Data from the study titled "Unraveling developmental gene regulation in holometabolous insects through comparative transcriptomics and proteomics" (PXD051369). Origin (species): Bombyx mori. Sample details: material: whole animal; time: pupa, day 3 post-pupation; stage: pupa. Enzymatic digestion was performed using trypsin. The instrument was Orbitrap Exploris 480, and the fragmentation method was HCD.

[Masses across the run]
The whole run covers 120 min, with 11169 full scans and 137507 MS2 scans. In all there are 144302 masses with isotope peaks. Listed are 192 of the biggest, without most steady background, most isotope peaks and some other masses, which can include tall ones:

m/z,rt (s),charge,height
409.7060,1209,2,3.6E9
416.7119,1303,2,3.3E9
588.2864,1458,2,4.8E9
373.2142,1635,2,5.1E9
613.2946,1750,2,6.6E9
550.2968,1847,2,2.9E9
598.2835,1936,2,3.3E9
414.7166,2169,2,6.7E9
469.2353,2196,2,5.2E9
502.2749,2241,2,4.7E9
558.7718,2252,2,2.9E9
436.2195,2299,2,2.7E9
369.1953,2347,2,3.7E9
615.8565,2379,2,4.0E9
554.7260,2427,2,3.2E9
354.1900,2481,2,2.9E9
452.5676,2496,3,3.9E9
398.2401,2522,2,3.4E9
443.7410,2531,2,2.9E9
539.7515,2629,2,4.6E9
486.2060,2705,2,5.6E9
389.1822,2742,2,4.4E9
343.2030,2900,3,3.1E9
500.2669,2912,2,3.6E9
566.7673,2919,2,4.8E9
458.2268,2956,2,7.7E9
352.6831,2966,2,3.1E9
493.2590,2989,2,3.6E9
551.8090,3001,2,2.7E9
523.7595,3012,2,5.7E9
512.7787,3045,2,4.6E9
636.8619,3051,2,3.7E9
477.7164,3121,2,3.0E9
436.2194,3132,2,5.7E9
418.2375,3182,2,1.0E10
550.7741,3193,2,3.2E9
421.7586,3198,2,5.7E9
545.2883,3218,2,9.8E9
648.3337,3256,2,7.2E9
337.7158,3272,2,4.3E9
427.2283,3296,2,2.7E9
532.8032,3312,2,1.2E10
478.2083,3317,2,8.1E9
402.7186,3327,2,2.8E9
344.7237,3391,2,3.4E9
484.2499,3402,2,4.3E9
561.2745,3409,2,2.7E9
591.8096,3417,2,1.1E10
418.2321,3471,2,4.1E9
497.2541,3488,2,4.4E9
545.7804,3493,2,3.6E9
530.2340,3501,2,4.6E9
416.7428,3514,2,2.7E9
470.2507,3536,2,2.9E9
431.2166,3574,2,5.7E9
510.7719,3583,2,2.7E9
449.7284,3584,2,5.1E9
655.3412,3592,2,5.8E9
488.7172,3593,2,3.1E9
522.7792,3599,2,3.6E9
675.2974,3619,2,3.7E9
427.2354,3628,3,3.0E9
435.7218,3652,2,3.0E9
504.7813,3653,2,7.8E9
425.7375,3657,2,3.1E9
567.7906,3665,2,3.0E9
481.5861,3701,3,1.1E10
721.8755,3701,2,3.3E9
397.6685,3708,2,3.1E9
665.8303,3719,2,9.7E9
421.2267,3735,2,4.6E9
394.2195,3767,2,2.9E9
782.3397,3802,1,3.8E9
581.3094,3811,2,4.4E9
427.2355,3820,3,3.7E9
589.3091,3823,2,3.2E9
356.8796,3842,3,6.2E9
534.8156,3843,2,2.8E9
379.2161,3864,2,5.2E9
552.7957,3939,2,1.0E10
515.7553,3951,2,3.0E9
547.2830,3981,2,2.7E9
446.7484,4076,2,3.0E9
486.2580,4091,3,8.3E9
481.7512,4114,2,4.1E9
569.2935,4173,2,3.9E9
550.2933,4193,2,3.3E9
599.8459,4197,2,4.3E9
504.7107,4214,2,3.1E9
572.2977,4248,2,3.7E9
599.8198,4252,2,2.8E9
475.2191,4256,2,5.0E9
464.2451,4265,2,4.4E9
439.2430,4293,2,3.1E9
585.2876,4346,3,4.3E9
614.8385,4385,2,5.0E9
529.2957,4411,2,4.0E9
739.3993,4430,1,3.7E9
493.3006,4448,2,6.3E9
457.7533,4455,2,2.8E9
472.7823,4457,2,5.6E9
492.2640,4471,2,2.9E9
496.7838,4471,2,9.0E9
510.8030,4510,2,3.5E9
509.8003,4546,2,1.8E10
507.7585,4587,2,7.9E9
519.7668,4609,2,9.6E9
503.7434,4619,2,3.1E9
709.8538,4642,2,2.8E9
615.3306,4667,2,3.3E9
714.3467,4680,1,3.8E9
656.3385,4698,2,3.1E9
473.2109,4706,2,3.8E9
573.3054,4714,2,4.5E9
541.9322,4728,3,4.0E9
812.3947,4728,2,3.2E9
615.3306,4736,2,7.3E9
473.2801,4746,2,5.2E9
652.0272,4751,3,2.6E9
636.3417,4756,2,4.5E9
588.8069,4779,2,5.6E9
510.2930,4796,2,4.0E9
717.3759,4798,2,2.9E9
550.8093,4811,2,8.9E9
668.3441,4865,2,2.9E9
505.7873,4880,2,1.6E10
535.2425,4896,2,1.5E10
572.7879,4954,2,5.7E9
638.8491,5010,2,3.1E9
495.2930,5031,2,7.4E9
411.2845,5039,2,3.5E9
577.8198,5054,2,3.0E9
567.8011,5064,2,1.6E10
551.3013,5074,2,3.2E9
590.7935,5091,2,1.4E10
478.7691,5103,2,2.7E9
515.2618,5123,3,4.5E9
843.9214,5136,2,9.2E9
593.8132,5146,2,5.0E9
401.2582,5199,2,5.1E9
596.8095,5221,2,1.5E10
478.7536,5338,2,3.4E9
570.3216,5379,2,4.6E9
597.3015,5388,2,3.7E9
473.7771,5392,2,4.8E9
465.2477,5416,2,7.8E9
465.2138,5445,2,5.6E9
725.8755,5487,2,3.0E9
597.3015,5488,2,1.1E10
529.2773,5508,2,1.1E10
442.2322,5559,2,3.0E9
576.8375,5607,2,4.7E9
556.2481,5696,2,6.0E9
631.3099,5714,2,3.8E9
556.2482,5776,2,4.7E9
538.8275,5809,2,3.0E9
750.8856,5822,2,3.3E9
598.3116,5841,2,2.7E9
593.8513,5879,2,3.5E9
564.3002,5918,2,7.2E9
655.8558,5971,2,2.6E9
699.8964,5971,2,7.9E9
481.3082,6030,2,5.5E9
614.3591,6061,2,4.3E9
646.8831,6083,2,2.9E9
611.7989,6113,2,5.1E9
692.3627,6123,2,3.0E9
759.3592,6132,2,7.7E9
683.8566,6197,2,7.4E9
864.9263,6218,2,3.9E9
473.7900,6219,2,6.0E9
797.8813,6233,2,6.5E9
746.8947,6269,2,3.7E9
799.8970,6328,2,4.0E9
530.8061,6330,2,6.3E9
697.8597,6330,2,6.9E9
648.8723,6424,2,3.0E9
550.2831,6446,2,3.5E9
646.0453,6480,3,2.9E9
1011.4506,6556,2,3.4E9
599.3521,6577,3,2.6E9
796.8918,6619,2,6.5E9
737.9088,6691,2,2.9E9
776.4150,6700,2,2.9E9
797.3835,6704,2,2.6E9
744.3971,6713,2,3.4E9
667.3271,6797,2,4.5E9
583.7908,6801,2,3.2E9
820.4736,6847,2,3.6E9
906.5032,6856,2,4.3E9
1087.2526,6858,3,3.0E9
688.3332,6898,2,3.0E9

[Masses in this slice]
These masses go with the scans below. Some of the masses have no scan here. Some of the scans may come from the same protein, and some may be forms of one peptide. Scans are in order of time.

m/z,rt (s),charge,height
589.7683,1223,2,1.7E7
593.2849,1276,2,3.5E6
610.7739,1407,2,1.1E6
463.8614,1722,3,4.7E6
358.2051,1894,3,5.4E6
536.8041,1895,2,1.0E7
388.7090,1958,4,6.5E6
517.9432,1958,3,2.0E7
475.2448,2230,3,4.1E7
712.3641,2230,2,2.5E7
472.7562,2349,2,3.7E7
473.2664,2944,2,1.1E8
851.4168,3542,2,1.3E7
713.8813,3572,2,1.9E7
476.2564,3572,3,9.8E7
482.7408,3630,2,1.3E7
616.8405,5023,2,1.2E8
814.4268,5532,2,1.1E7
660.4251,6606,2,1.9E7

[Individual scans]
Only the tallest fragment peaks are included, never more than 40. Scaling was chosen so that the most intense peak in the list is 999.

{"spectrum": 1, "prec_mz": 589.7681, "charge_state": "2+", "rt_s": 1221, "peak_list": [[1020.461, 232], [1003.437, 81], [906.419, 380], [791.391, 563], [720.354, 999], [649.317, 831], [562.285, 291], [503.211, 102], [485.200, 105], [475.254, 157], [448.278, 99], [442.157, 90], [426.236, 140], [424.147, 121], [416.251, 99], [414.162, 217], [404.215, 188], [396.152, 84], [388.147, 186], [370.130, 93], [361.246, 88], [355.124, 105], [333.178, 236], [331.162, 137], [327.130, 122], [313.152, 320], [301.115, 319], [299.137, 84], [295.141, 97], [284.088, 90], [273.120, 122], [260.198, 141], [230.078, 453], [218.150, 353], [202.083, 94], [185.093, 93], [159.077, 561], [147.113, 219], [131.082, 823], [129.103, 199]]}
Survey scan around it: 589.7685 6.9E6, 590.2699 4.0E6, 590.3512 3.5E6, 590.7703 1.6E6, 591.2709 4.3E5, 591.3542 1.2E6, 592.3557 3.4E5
Assigned peaks:
m/z 147.11: y1 +K
m/z 218.15: y2 +A
m/z 333.18: y3 +D
m/z 404.22: y4 +A
m/z 475.25: y5 +A
m/z 562.29: y6 +S
m/z 649.32: y7 +S
m/z 720.35: y8 +A
m/z 791.39: y9 +A
m/z 906.42: y10 +D
m/z 1020.46: y11 +N
m/z 159.08: b2 +SA
m/z 273.12: b3 +N
m/z 388.15: b4 +D
m/z 129.10: y1-H2O
m/z 1003.44: y11-NH3
m/z 442.16: b5-NH3
m/z 131.08: a2
m/z 202.08: internal ND-CO
m/z 230.08: internal ND
m/z 301.12: internal AND
Candidate: SANDAASSAADAK
Confidence: very high

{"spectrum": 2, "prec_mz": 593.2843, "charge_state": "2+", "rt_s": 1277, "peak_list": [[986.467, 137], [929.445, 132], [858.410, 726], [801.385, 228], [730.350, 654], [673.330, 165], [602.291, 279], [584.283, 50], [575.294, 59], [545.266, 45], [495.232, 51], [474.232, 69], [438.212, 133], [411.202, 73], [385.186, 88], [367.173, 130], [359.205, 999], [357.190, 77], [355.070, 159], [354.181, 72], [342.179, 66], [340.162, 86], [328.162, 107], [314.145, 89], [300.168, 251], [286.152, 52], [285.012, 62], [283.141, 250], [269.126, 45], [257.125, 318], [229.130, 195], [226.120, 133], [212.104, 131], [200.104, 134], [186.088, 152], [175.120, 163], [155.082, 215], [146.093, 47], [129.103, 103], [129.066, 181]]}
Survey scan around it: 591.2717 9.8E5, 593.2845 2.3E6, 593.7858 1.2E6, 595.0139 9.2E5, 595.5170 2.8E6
Assigned peaks:
m/z 175.12: y1 +R
m/z 359.21: y3 +PS
m/z 474.23: y4 +D
m/z 545.27: y5 +A
m/z 602.29: y6 +G
m/z 673.33: y7 +A
m/z 730.35: y8 +G
m/z 801.39: y9 +A
m/z 858.41: y10 +G
m/z 929.45: y11 +A
m/z 986.47: y12 +G
m/z 129.07: b2 +AG
m/z 200.10: b3 +A
m/z 257.13: b4 +G
m/z 328.16: b5 +A
m/z 385.19: b6 +G
m/z 584.28: b9 +AGA
m/z 342.18: y3-NH3
m/z 367.17: b6-H2O
m/z 438.21: b7-H2O
m/z 495.23: b8-H2O
m/z 229.13: a4
m/z 300.17: a5
m/z 357.19: a6
m/z 186.09: internal GAG
Candidate: AGAGAGAGAGADPSR
Confidence: very high

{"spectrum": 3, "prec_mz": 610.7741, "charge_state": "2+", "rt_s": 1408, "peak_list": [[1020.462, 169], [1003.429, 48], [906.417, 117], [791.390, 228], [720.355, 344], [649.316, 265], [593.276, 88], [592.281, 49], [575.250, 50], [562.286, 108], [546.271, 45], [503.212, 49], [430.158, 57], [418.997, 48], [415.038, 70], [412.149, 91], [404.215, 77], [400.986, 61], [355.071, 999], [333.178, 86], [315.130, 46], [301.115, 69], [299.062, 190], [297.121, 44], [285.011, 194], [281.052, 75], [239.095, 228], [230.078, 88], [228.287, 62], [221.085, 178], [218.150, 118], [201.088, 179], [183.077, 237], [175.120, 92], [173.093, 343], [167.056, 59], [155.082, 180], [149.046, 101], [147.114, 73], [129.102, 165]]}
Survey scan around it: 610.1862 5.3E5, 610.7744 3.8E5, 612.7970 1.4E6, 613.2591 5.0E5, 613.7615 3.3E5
Relative to scan 1, this peptide measures about 42.01 Da heavier. Recurring here: that scan's y3, y4, y6, y7, y8, y9, y10 and y11. Moved by the same mass: scan 1's b2 to 201.09, b3 to 315.13, b4 to 430.16.
Assigned peaks:
m/z 147.11: y1 +K
m/z 218.15: y2 +A
m/z 333.18: y3 +D
m/z 404.22: y4 +A
m/z 562.29: y6 +SA
m/z 649.32: y7 +S
m/z 720.36: y8 +A
m/z 791.39: y9 +A
m/z 906.42: y10 +D
m/z 1020.46: y11 +N
m/z 201.09: b2 +(ac)-SA
m/z 315.13: b3 +N
m/z 430.16: b4 +D
m/z 129.10: y1-H2O
m/z 1003.43: y11-NH3
m/z 183.08: b2-H2O
m/z 297.12: b3-H2O
m/z 412.15: b4-H2O
m/z 173.09: a2
m/z 230.08: internal ND
m/z 301.12: internal AND
Candidate: (ac)-SANDAASSAADAK
Confidence: moderate

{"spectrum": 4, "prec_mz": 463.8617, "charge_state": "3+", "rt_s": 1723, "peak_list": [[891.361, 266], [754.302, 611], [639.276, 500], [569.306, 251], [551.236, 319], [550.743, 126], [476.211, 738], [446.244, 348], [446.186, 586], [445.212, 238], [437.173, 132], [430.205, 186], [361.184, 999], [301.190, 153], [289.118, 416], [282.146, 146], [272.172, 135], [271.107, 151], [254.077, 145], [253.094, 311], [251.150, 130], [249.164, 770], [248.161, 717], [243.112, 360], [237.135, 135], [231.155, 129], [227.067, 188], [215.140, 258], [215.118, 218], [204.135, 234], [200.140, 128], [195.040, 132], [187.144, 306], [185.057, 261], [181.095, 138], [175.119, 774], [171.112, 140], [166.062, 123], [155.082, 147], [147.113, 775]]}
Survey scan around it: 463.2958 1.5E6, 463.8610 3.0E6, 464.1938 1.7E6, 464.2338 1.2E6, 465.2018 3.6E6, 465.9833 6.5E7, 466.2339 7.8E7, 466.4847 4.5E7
Assigned peaks: none made
Candidate: no reliable match

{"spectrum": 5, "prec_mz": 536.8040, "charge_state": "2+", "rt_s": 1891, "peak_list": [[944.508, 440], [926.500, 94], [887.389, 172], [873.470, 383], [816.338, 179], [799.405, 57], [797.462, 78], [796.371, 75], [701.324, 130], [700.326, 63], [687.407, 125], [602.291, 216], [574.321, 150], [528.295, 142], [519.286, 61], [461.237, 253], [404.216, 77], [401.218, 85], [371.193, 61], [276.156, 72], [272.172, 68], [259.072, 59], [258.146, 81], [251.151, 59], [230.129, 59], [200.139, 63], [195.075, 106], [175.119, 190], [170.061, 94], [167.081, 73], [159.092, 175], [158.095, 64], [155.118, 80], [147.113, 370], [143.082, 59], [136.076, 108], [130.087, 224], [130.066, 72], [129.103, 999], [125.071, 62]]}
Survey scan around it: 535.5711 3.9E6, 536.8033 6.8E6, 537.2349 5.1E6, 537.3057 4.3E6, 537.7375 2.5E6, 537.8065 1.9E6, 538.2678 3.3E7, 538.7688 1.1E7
Assigned peaks:
m/z 147.11: y1 +K
m/z 276.16: y2 +E
m/z 404.22: y4 +GA
m/z 461.24: y5 +G
m/z 574.32: y6 +I
m/z 687.41: y7 +L
m/z 873.47: y9 +GE
m/z 944.51: y10 +A
m/z 200.14: b2 +KA
m/z 797.46: b9
m/z 926.50: b10 +E
m/z 129.10: y1-H2O
m/z 130.09: y1-NH3
m/z 258.15: y2-H2O
m/z 528.30: precursor-NH3++
m/z 371.19: internal AGEL
Candidate: KAGELIGGAEK
Confidence: very high

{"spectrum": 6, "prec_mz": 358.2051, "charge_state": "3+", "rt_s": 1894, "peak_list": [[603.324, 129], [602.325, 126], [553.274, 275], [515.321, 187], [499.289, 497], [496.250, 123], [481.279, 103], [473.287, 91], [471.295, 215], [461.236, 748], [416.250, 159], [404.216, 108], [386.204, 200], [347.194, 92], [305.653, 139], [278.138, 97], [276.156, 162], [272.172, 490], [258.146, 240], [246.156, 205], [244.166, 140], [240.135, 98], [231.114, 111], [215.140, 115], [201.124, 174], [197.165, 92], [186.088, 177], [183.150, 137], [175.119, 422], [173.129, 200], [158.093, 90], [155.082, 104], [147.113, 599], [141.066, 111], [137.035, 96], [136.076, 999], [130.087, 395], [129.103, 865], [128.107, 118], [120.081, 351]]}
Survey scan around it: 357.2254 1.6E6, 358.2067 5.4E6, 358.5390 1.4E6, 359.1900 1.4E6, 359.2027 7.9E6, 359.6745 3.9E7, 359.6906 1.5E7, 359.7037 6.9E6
The same neutral mass as scan 5, in a different charge state and at about the same time. Recurring here: scan 5's y1, y2, y4 and y5.
Assigned peaks:
m/z 147.11: y1 +K
m/z 276.16: y2 +E
m/z 347.19: y3 +A
m/z 404.22: y4 +G
m/z 461.24: y5 +G
m/z 386.20: b4
m/z 499.29: b5 +L
m/z 129.10: y1-H2O
m/z 130.09: y1-NH3
m/z 258.15: y2-H2O
m/z 240.14: b3-NH3
m/z 120.08: b3-H2O++
m/z 481.28: b5-H2O
m/z 471.30: a5
m/z 186.09: internal GGA
Candidate: KAGELIGGAEK
Confidence: very high

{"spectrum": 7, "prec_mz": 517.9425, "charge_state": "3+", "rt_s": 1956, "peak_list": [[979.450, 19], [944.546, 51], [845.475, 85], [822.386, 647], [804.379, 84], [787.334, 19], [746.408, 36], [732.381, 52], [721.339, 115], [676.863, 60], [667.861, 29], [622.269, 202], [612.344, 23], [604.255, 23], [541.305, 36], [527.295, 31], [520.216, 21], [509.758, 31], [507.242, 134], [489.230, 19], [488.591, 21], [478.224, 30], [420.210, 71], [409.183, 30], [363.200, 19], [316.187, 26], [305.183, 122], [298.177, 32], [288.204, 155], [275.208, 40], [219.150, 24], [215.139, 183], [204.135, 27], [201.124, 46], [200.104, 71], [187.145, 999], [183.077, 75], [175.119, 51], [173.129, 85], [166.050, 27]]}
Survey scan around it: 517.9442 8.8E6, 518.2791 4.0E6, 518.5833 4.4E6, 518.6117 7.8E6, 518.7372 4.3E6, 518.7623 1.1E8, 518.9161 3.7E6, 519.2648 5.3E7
Assigned peaks:
m/z 275.21: y2 +KK
m/z 746.41: y6
m/z 845.48: y7 +V
m/z 944.55: y8 +V
m/z 541.31: y9++ +H
m/z 612.34: y11++ +AA
m/z 676.86: y12++ +E
m/z 200.10: b2 +AQ
m/z 667.86: y12-H2O++
m/z 732.38: y13-NH3++
m/z 183.08: b2-NH3
Candidate: AQEAAHVVEDQVKK
Confidence: high

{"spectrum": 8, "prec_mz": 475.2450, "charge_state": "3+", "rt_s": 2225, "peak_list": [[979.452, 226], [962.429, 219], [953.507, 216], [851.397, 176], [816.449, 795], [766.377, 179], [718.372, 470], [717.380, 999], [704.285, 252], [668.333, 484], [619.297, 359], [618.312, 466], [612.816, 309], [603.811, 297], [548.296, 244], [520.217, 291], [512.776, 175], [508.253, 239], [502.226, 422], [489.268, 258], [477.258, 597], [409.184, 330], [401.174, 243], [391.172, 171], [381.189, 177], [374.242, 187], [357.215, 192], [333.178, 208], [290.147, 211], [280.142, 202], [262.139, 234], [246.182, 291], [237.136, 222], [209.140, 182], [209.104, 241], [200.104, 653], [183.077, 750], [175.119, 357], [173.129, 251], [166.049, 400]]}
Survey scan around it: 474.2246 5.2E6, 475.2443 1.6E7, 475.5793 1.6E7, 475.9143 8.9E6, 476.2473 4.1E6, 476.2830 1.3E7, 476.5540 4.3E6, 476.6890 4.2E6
Compared with scan 7, the neutral mass is about 128.09 Da lighter. The peaks in common include scan 7's b2. Shifted by that mass, divided by the ion's charge: scan 7's y6 to 618.31 (y5 here), y7 to 717.38 (y6 here), y8 to 816.45 (y7 here), y9++ to 477.26 (y8++ here), y11++ to 548.30 (y10++ here).
Assigned peaks:
m/z 246.18: y2 +VK
m/z 374.24: y3 +Q
m/z 489.27: y4 +D
m/z 618.31: y5 +E
m/z 717.38: y6 +V
m/z 816.45: y7 +V
m/z 953.51: y8 +H
m/z 477.26: y8++
m/z 512.78: y9++ +A
m/z 548.30: y10++ +A
m/z 612.82: y11++ +E
m/z 200.10: b2 +AQ
m/z 357.22: y3-NH3
m/z 603.81: y11-H2O++
m/z 668.33: y12-NH3++
m/z 183.08: b2-NH3
m/z 209.10: internal AH
m/z 209.14: internal HV-CO
m/z 237.14: internal HV
m/z 280.14: internal AAH
m/z 409.18: internal EAAH
Candidate: AQEAAHVVEDQVK
Confidence: very high

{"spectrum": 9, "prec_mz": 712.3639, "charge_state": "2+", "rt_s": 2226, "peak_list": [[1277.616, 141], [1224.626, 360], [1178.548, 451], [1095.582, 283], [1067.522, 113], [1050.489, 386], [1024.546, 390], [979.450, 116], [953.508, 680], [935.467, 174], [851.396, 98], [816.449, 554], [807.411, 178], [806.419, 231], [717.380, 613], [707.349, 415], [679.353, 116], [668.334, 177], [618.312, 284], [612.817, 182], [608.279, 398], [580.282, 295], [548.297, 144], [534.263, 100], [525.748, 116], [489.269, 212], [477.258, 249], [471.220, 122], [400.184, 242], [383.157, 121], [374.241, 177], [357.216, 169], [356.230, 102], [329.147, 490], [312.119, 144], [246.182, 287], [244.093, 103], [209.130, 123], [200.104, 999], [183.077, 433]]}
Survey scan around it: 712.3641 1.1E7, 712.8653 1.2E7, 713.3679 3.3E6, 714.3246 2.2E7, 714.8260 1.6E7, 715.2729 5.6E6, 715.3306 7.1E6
Same neutral mass as scan 8, in a different charge state and at about the same time. Recurring here: that scan's y4, y5, y6, y7, y8, y8++, y10++ and y11++.
Assigned peaks:
m/z 246.18: y2 +VK
m/z 374.24: y3 +Q
m/z 489.27: y4 +D
m/z 618.31: y5 +E
m/z 717.38: y6 +V
m/z 816.45: y7 +V
m/z 953.51: y8 +H
m/z 477.26: y8++
m/z 1024.55: y9 +A
m/z 1095.58: y10 +A
m/z 548.30: y10++
m/z 1224.63: y11 +E
m/z 612.82: y11++
m/z 200.10: b2 +AQ
m/z 329.15: b3 +E
m/z 400.18: b4 +A
m/z 471.22: b5 +A
m/z 608.28: b6 +H
m/z 707.35: b7 +V
m/z 806.42: b8 +V
m/z 935.47: b9 +E
m/z 1050.49: b10 +D
m/z 525.75: b10++
m/z 1178.55: b11 +Q
m/z 1277.62: b12 +V
m/z 356.23: y3-H2O
m/z 357.22: y3-NH3
m/z 668.33: y12-NH3++
m/z 183.08: b2-NH3
m/z 312.12: b3-NH3
m/z 383.16: b4-NH3
m/z 580.28: a6
m/z 679.35: a7
m/z 244.09: internal DQ
Candidate: AQEAAHVVEDQVK
Confidence: very high

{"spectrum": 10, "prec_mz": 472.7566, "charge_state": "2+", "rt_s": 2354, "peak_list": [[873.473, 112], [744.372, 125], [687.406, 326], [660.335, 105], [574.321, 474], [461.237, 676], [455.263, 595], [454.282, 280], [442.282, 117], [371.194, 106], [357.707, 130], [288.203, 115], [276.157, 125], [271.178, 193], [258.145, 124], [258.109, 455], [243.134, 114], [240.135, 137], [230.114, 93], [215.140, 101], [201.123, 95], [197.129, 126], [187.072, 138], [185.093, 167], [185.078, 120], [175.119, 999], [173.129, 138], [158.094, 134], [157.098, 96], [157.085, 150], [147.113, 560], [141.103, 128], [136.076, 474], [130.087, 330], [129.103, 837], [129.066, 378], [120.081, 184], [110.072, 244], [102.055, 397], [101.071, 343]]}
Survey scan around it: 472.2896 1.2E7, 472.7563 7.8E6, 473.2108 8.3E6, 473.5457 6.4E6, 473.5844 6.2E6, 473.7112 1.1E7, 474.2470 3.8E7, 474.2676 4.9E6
Relative to scan 5, this peptide measures about 128.09 Da lighter. Recurring here: that scan's y1, y2, y5, y6, y7 and y9.
Assigned peaks:
m/z 147.11: y1 +K
m/z 276.16: y2 +E
m/z 461.24: y5 +GGA
m/z 574.32: y6 +I
m/z 687.41: y7 +L
m/z 873.47: y9 +GE
m/z 129.07: b2 +AG
m/z 258.11: b3 +E
m/z 371.19: b4 +L
m/z 129.10: y1-H2O
m/z 130.09: y1-NH3
m/z 258.15: y2-H2O
m/z 101.07: a2
m/z 230.11: a3
m/z 102.06: imm(E)
Candidate: AGELIGGAEK
Confidence: very high

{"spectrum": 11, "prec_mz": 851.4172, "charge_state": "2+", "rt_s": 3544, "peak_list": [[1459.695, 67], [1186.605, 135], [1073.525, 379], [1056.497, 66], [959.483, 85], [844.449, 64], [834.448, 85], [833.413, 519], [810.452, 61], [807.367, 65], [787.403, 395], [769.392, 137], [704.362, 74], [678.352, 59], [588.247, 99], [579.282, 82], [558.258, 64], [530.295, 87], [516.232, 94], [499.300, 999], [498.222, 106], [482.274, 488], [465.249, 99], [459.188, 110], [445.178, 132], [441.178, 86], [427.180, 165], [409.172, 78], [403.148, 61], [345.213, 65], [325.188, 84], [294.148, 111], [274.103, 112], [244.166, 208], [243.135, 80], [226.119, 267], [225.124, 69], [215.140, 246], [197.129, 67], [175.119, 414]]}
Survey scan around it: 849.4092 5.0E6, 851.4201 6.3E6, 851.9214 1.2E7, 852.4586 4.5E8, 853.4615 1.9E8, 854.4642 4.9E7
Assigned peaks:
m/z 244.17: y2 +PK
m/z 345.21: y3 +T
m/z 530.30: y5 +NA
m/z 844.45: y8 +NTV
m/z 959.48: y9 +D
m/z 1073.53: y10 +N
m/z 1186.61: y11 +I
m/z 1459.70: y14 +SDA
m/z 243.14: b2 +EL
m/z 516.23: b5 +SDA
m/z 1056.50: y10-NH3
m/z 225.12: b2-H2O
m/z 427.18: b4-H2O
m/z 498.22: b5-H2O
m/z 215.14: a2
m/z 274.10: internal SDA
Candidate: ELSDAINDNTVNATPK
Confidence: very high

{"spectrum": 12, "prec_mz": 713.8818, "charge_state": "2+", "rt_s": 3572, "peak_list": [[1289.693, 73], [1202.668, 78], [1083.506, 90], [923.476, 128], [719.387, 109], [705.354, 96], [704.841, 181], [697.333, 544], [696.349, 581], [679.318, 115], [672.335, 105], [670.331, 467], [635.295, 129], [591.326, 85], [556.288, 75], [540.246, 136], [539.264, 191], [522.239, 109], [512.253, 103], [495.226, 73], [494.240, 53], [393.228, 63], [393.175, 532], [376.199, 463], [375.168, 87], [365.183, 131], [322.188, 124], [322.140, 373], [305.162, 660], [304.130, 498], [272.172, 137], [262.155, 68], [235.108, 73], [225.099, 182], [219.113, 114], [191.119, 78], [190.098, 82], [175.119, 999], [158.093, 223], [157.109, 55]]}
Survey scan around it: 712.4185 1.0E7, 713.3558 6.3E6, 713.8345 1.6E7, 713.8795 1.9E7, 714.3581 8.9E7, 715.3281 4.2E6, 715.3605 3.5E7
Assigned peaks:
m/z 719.39: y6
m/z 1202.67: y11
m/z 1289.69: y12 +S
m/z 225.10: b2 +HS
m/z 705.35: precursor-NH3++
Candidate: HSAIDAIDKELSK
Confidence: high

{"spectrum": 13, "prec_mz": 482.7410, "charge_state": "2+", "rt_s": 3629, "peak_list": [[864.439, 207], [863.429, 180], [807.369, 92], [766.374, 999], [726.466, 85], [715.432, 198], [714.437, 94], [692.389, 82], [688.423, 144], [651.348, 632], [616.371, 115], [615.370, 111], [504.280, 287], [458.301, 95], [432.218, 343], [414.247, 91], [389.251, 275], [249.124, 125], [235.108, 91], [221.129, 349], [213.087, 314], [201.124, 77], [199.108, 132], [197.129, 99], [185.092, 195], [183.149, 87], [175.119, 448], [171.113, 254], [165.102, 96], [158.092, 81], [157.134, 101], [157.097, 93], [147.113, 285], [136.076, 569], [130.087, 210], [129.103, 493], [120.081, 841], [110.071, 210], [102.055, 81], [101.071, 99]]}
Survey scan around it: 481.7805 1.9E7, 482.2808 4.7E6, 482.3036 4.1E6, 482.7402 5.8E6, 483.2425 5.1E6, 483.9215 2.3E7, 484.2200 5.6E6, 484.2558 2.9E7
Assigned peaks:
m/z 175.12: y1 +R
m/z 389.25: y3 +IT
m/z 504.28: y4 +D
m/z 651.35: y5 +F
m/z 766.37: y6 +D
m/z 863.43: y7 +P
m/z 432.22: y7++
m/z 199.11: b2 +TP
m/z 158.09: y1-NH3
m/z 171.11: a2
m/z 185.09: internal PD-CO
m/z 213.09: internal PD
m/z 120.08: imm(F)
Candidate: TPDFDITR
Confidence: very high

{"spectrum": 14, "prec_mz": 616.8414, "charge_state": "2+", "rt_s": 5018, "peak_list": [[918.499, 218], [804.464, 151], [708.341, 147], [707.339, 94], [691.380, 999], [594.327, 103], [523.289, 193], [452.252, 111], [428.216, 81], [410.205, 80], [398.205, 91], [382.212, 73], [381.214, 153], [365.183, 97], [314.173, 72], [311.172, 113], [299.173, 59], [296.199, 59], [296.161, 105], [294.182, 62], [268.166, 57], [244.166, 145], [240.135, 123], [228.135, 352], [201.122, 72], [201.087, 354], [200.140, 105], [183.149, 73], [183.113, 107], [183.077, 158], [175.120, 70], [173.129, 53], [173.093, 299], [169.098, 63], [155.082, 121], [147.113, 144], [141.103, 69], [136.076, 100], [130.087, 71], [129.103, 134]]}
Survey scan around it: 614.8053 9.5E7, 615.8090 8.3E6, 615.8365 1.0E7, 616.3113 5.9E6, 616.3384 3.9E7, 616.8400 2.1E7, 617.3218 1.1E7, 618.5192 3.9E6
Assigned peaks:
m/z 147.11: y1 +K
m/z 294.18: y2 +F
m/z 594.33: y5 +SVN
m/z 691.38: y6 +P
m/z 804.46: y7 +I
m/z 129.10: y1-H2O
m/z 130.09: y1-NH3
m/z 169.10: b2-NH3
m/z 311.17: b6-H2O++
m/z 398.21: internal PSVN
Candidate: KGNEIPSVNFK
Confidence: moderate

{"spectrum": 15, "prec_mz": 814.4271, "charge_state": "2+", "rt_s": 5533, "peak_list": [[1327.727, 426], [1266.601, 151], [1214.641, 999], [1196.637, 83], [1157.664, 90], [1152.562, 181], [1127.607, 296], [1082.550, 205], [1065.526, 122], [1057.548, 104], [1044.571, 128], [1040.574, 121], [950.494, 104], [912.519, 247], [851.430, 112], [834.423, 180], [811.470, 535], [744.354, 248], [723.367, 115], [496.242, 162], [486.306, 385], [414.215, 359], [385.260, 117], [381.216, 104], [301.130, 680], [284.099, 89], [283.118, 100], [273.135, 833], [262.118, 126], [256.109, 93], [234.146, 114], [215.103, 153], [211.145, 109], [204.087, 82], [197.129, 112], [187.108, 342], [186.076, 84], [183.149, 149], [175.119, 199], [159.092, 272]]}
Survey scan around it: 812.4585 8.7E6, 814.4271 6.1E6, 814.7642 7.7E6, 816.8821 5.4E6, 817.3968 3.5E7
Assigned peaks:
m/z 175.12: y1 +R
m/z 385.26: y3 +PL
m/z 486.31: y4 +T
m/z 811.47: y7 +PLD
m/z 912.52: y8 +T
m/z 1040.57: y9 +Q
m/z 1127.61: y10 +S
m/z 1214.64: y11 +S
m/z 1327.73: y12 +I
m/z 301.13: b2 +NW
m/z 414.22: b3 +I
m/z 1196.64: y11-H2O
m/z 283.12: b2-H2O
m/z 273.14: a2
m/z 183.15: internal PL-CO
m/z 211.15: internal PL
m/z 159.09: imm(W)
Candidate: NWISSQTPLDTPLR
Confidence: very high

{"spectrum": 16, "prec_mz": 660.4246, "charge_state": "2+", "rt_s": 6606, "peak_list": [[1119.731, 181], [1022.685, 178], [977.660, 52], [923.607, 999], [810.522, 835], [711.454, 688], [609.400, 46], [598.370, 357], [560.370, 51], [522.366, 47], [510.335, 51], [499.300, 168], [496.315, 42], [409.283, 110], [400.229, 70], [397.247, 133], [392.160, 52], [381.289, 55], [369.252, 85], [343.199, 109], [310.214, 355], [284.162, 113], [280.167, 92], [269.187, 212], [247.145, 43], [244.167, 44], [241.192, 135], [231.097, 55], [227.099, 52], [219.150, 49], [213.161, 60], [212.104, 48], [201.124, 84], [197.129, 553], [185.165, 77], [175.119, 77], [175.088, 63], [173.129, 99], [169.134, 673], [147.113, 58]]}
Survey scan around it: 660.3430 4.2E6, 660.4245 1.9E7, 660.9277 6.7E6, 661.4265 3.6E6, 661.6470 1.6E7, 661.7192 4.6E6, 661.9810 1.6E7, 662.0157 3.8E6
Assigned peaks:
m/z 343.20: y3 +PNL
m/z 499.30: y4 +R
m/z 598.37: y5 +V
m/z 711.45: y6 +L
m/z 810.52: y7 +V
m/z 923.61: y8 +L
m/z 1022.69: y9 +V
m/z 1119.73: y10 +P
m/z 560.37: y10++
m/z 201.12: b2 +LS
m/z 397.25: b4 +PV
m/z 510.34: b5 +L
m/z 609.40: b6 +V
m/z 977.66: b9 +LVR
m/z 280.17: b3-H2O
m/z 173.13: a2
m/z 369.25: a4
m/z 169.13: internal PV-CO
m/z 185.17: internal VL-CO
m/z 197.13: internal PV
m/z 212.10: internal PN
m/z 213.16: internal VL
m/z 284.16: internal SPV
m/z 310.21: internal PVL
m/z 409.28: internal PVLV
m/z 522.37: internal PVLVL
Candidate: LSPVLVLVRPNL
Confidence: very high

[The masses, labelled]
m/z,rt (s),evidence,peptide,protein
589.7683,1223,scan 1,SANDAASSAADAK,Perilipin-4-like (A0A8R2ANH2)
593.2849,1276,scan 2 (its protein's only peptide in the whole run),AGAGAGAGAGADPSR,Uncharacterized protein (A0A8R2M8A0) (rests on one peptide)
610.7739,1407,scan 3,(ac)-SANDAASSAADAK (uncertain),"Perilipin-4-like (A0A8R2ANH2), if the peptide is right"
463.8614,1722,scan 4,not assigned,-
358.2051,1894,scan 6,KAGELIGGAEK,Perilipin-4-like (A0A8R2ANH2)
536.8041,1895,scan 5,KAGELIGGAEK,Perilipin-4-like (A0A8R2ANH2)
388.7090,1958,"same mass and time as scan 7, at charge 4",AQEAAHVVEDQVKK,Perilipin-4-like (A0A8R2ANH2)
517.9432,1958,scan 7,AQEAAHVVEDQVKK,Perilipin-4-like (A0A8R2ANH2)
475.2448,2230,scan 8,AQEAAHVVEDQVK,Perilipin-4-like (A0A8R2ANH2)
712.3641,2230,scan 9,AQEAAHVVEDQVK,Perilipin-4-like (A0A8R2ANH2)
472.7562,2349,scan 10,AGELIGGAEK,Perilipin-4-like (A0A8R2ANH2)
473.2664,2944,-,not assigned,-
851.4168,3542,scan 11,ELSDAINDNTVNATPK,Uncharacterized protein (A0A8R1WGY2)
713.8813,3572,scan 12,HSAIDAIDKELSK,Perilipin-4-like (A0A8R2ANH2)
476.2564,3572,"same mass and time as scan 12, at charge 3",HSAIDAIDKELSK,Perilipin-4-like (A0A8R2ANH2)
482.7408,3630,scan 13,TPDFDITR,Arb2 domain-containing protein (A0A8R2APQ7)
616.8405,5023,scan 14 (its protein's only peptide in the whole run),KGNEIPSVNFK (uncertain),"vmp90, if the peptide is right (rests on one peptide)"
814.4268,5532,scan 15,NWISSQTPLDTPLR,Arb2 domain-containing protein (A0A8R2APQ7)
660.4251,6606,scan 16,LSPVLVLVRPNL,Uncharacterized protein (A0A8R1WGY2)

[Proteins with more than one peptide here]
- Scans 1, 5, 6, 7, 8, 9, 10 and 12: 6 peptides of Perilipin-4-like (A0A8R2ANH2). These scans cover residues 35-84 of its 857 residues. Scan 3 may belong here too.
- Scans 11 and 16: 2 peptides of Uncharacterized protein (101738780, A0A8R1WGY2). These scans cover residues 10-25 and 105-116 of its 116 residues.
- Scans 13 and 15: 2 peptides of Arb2 domain-containing protein (A0A8R2APQ7). These scans cover residues 277-298 of its 328 residues.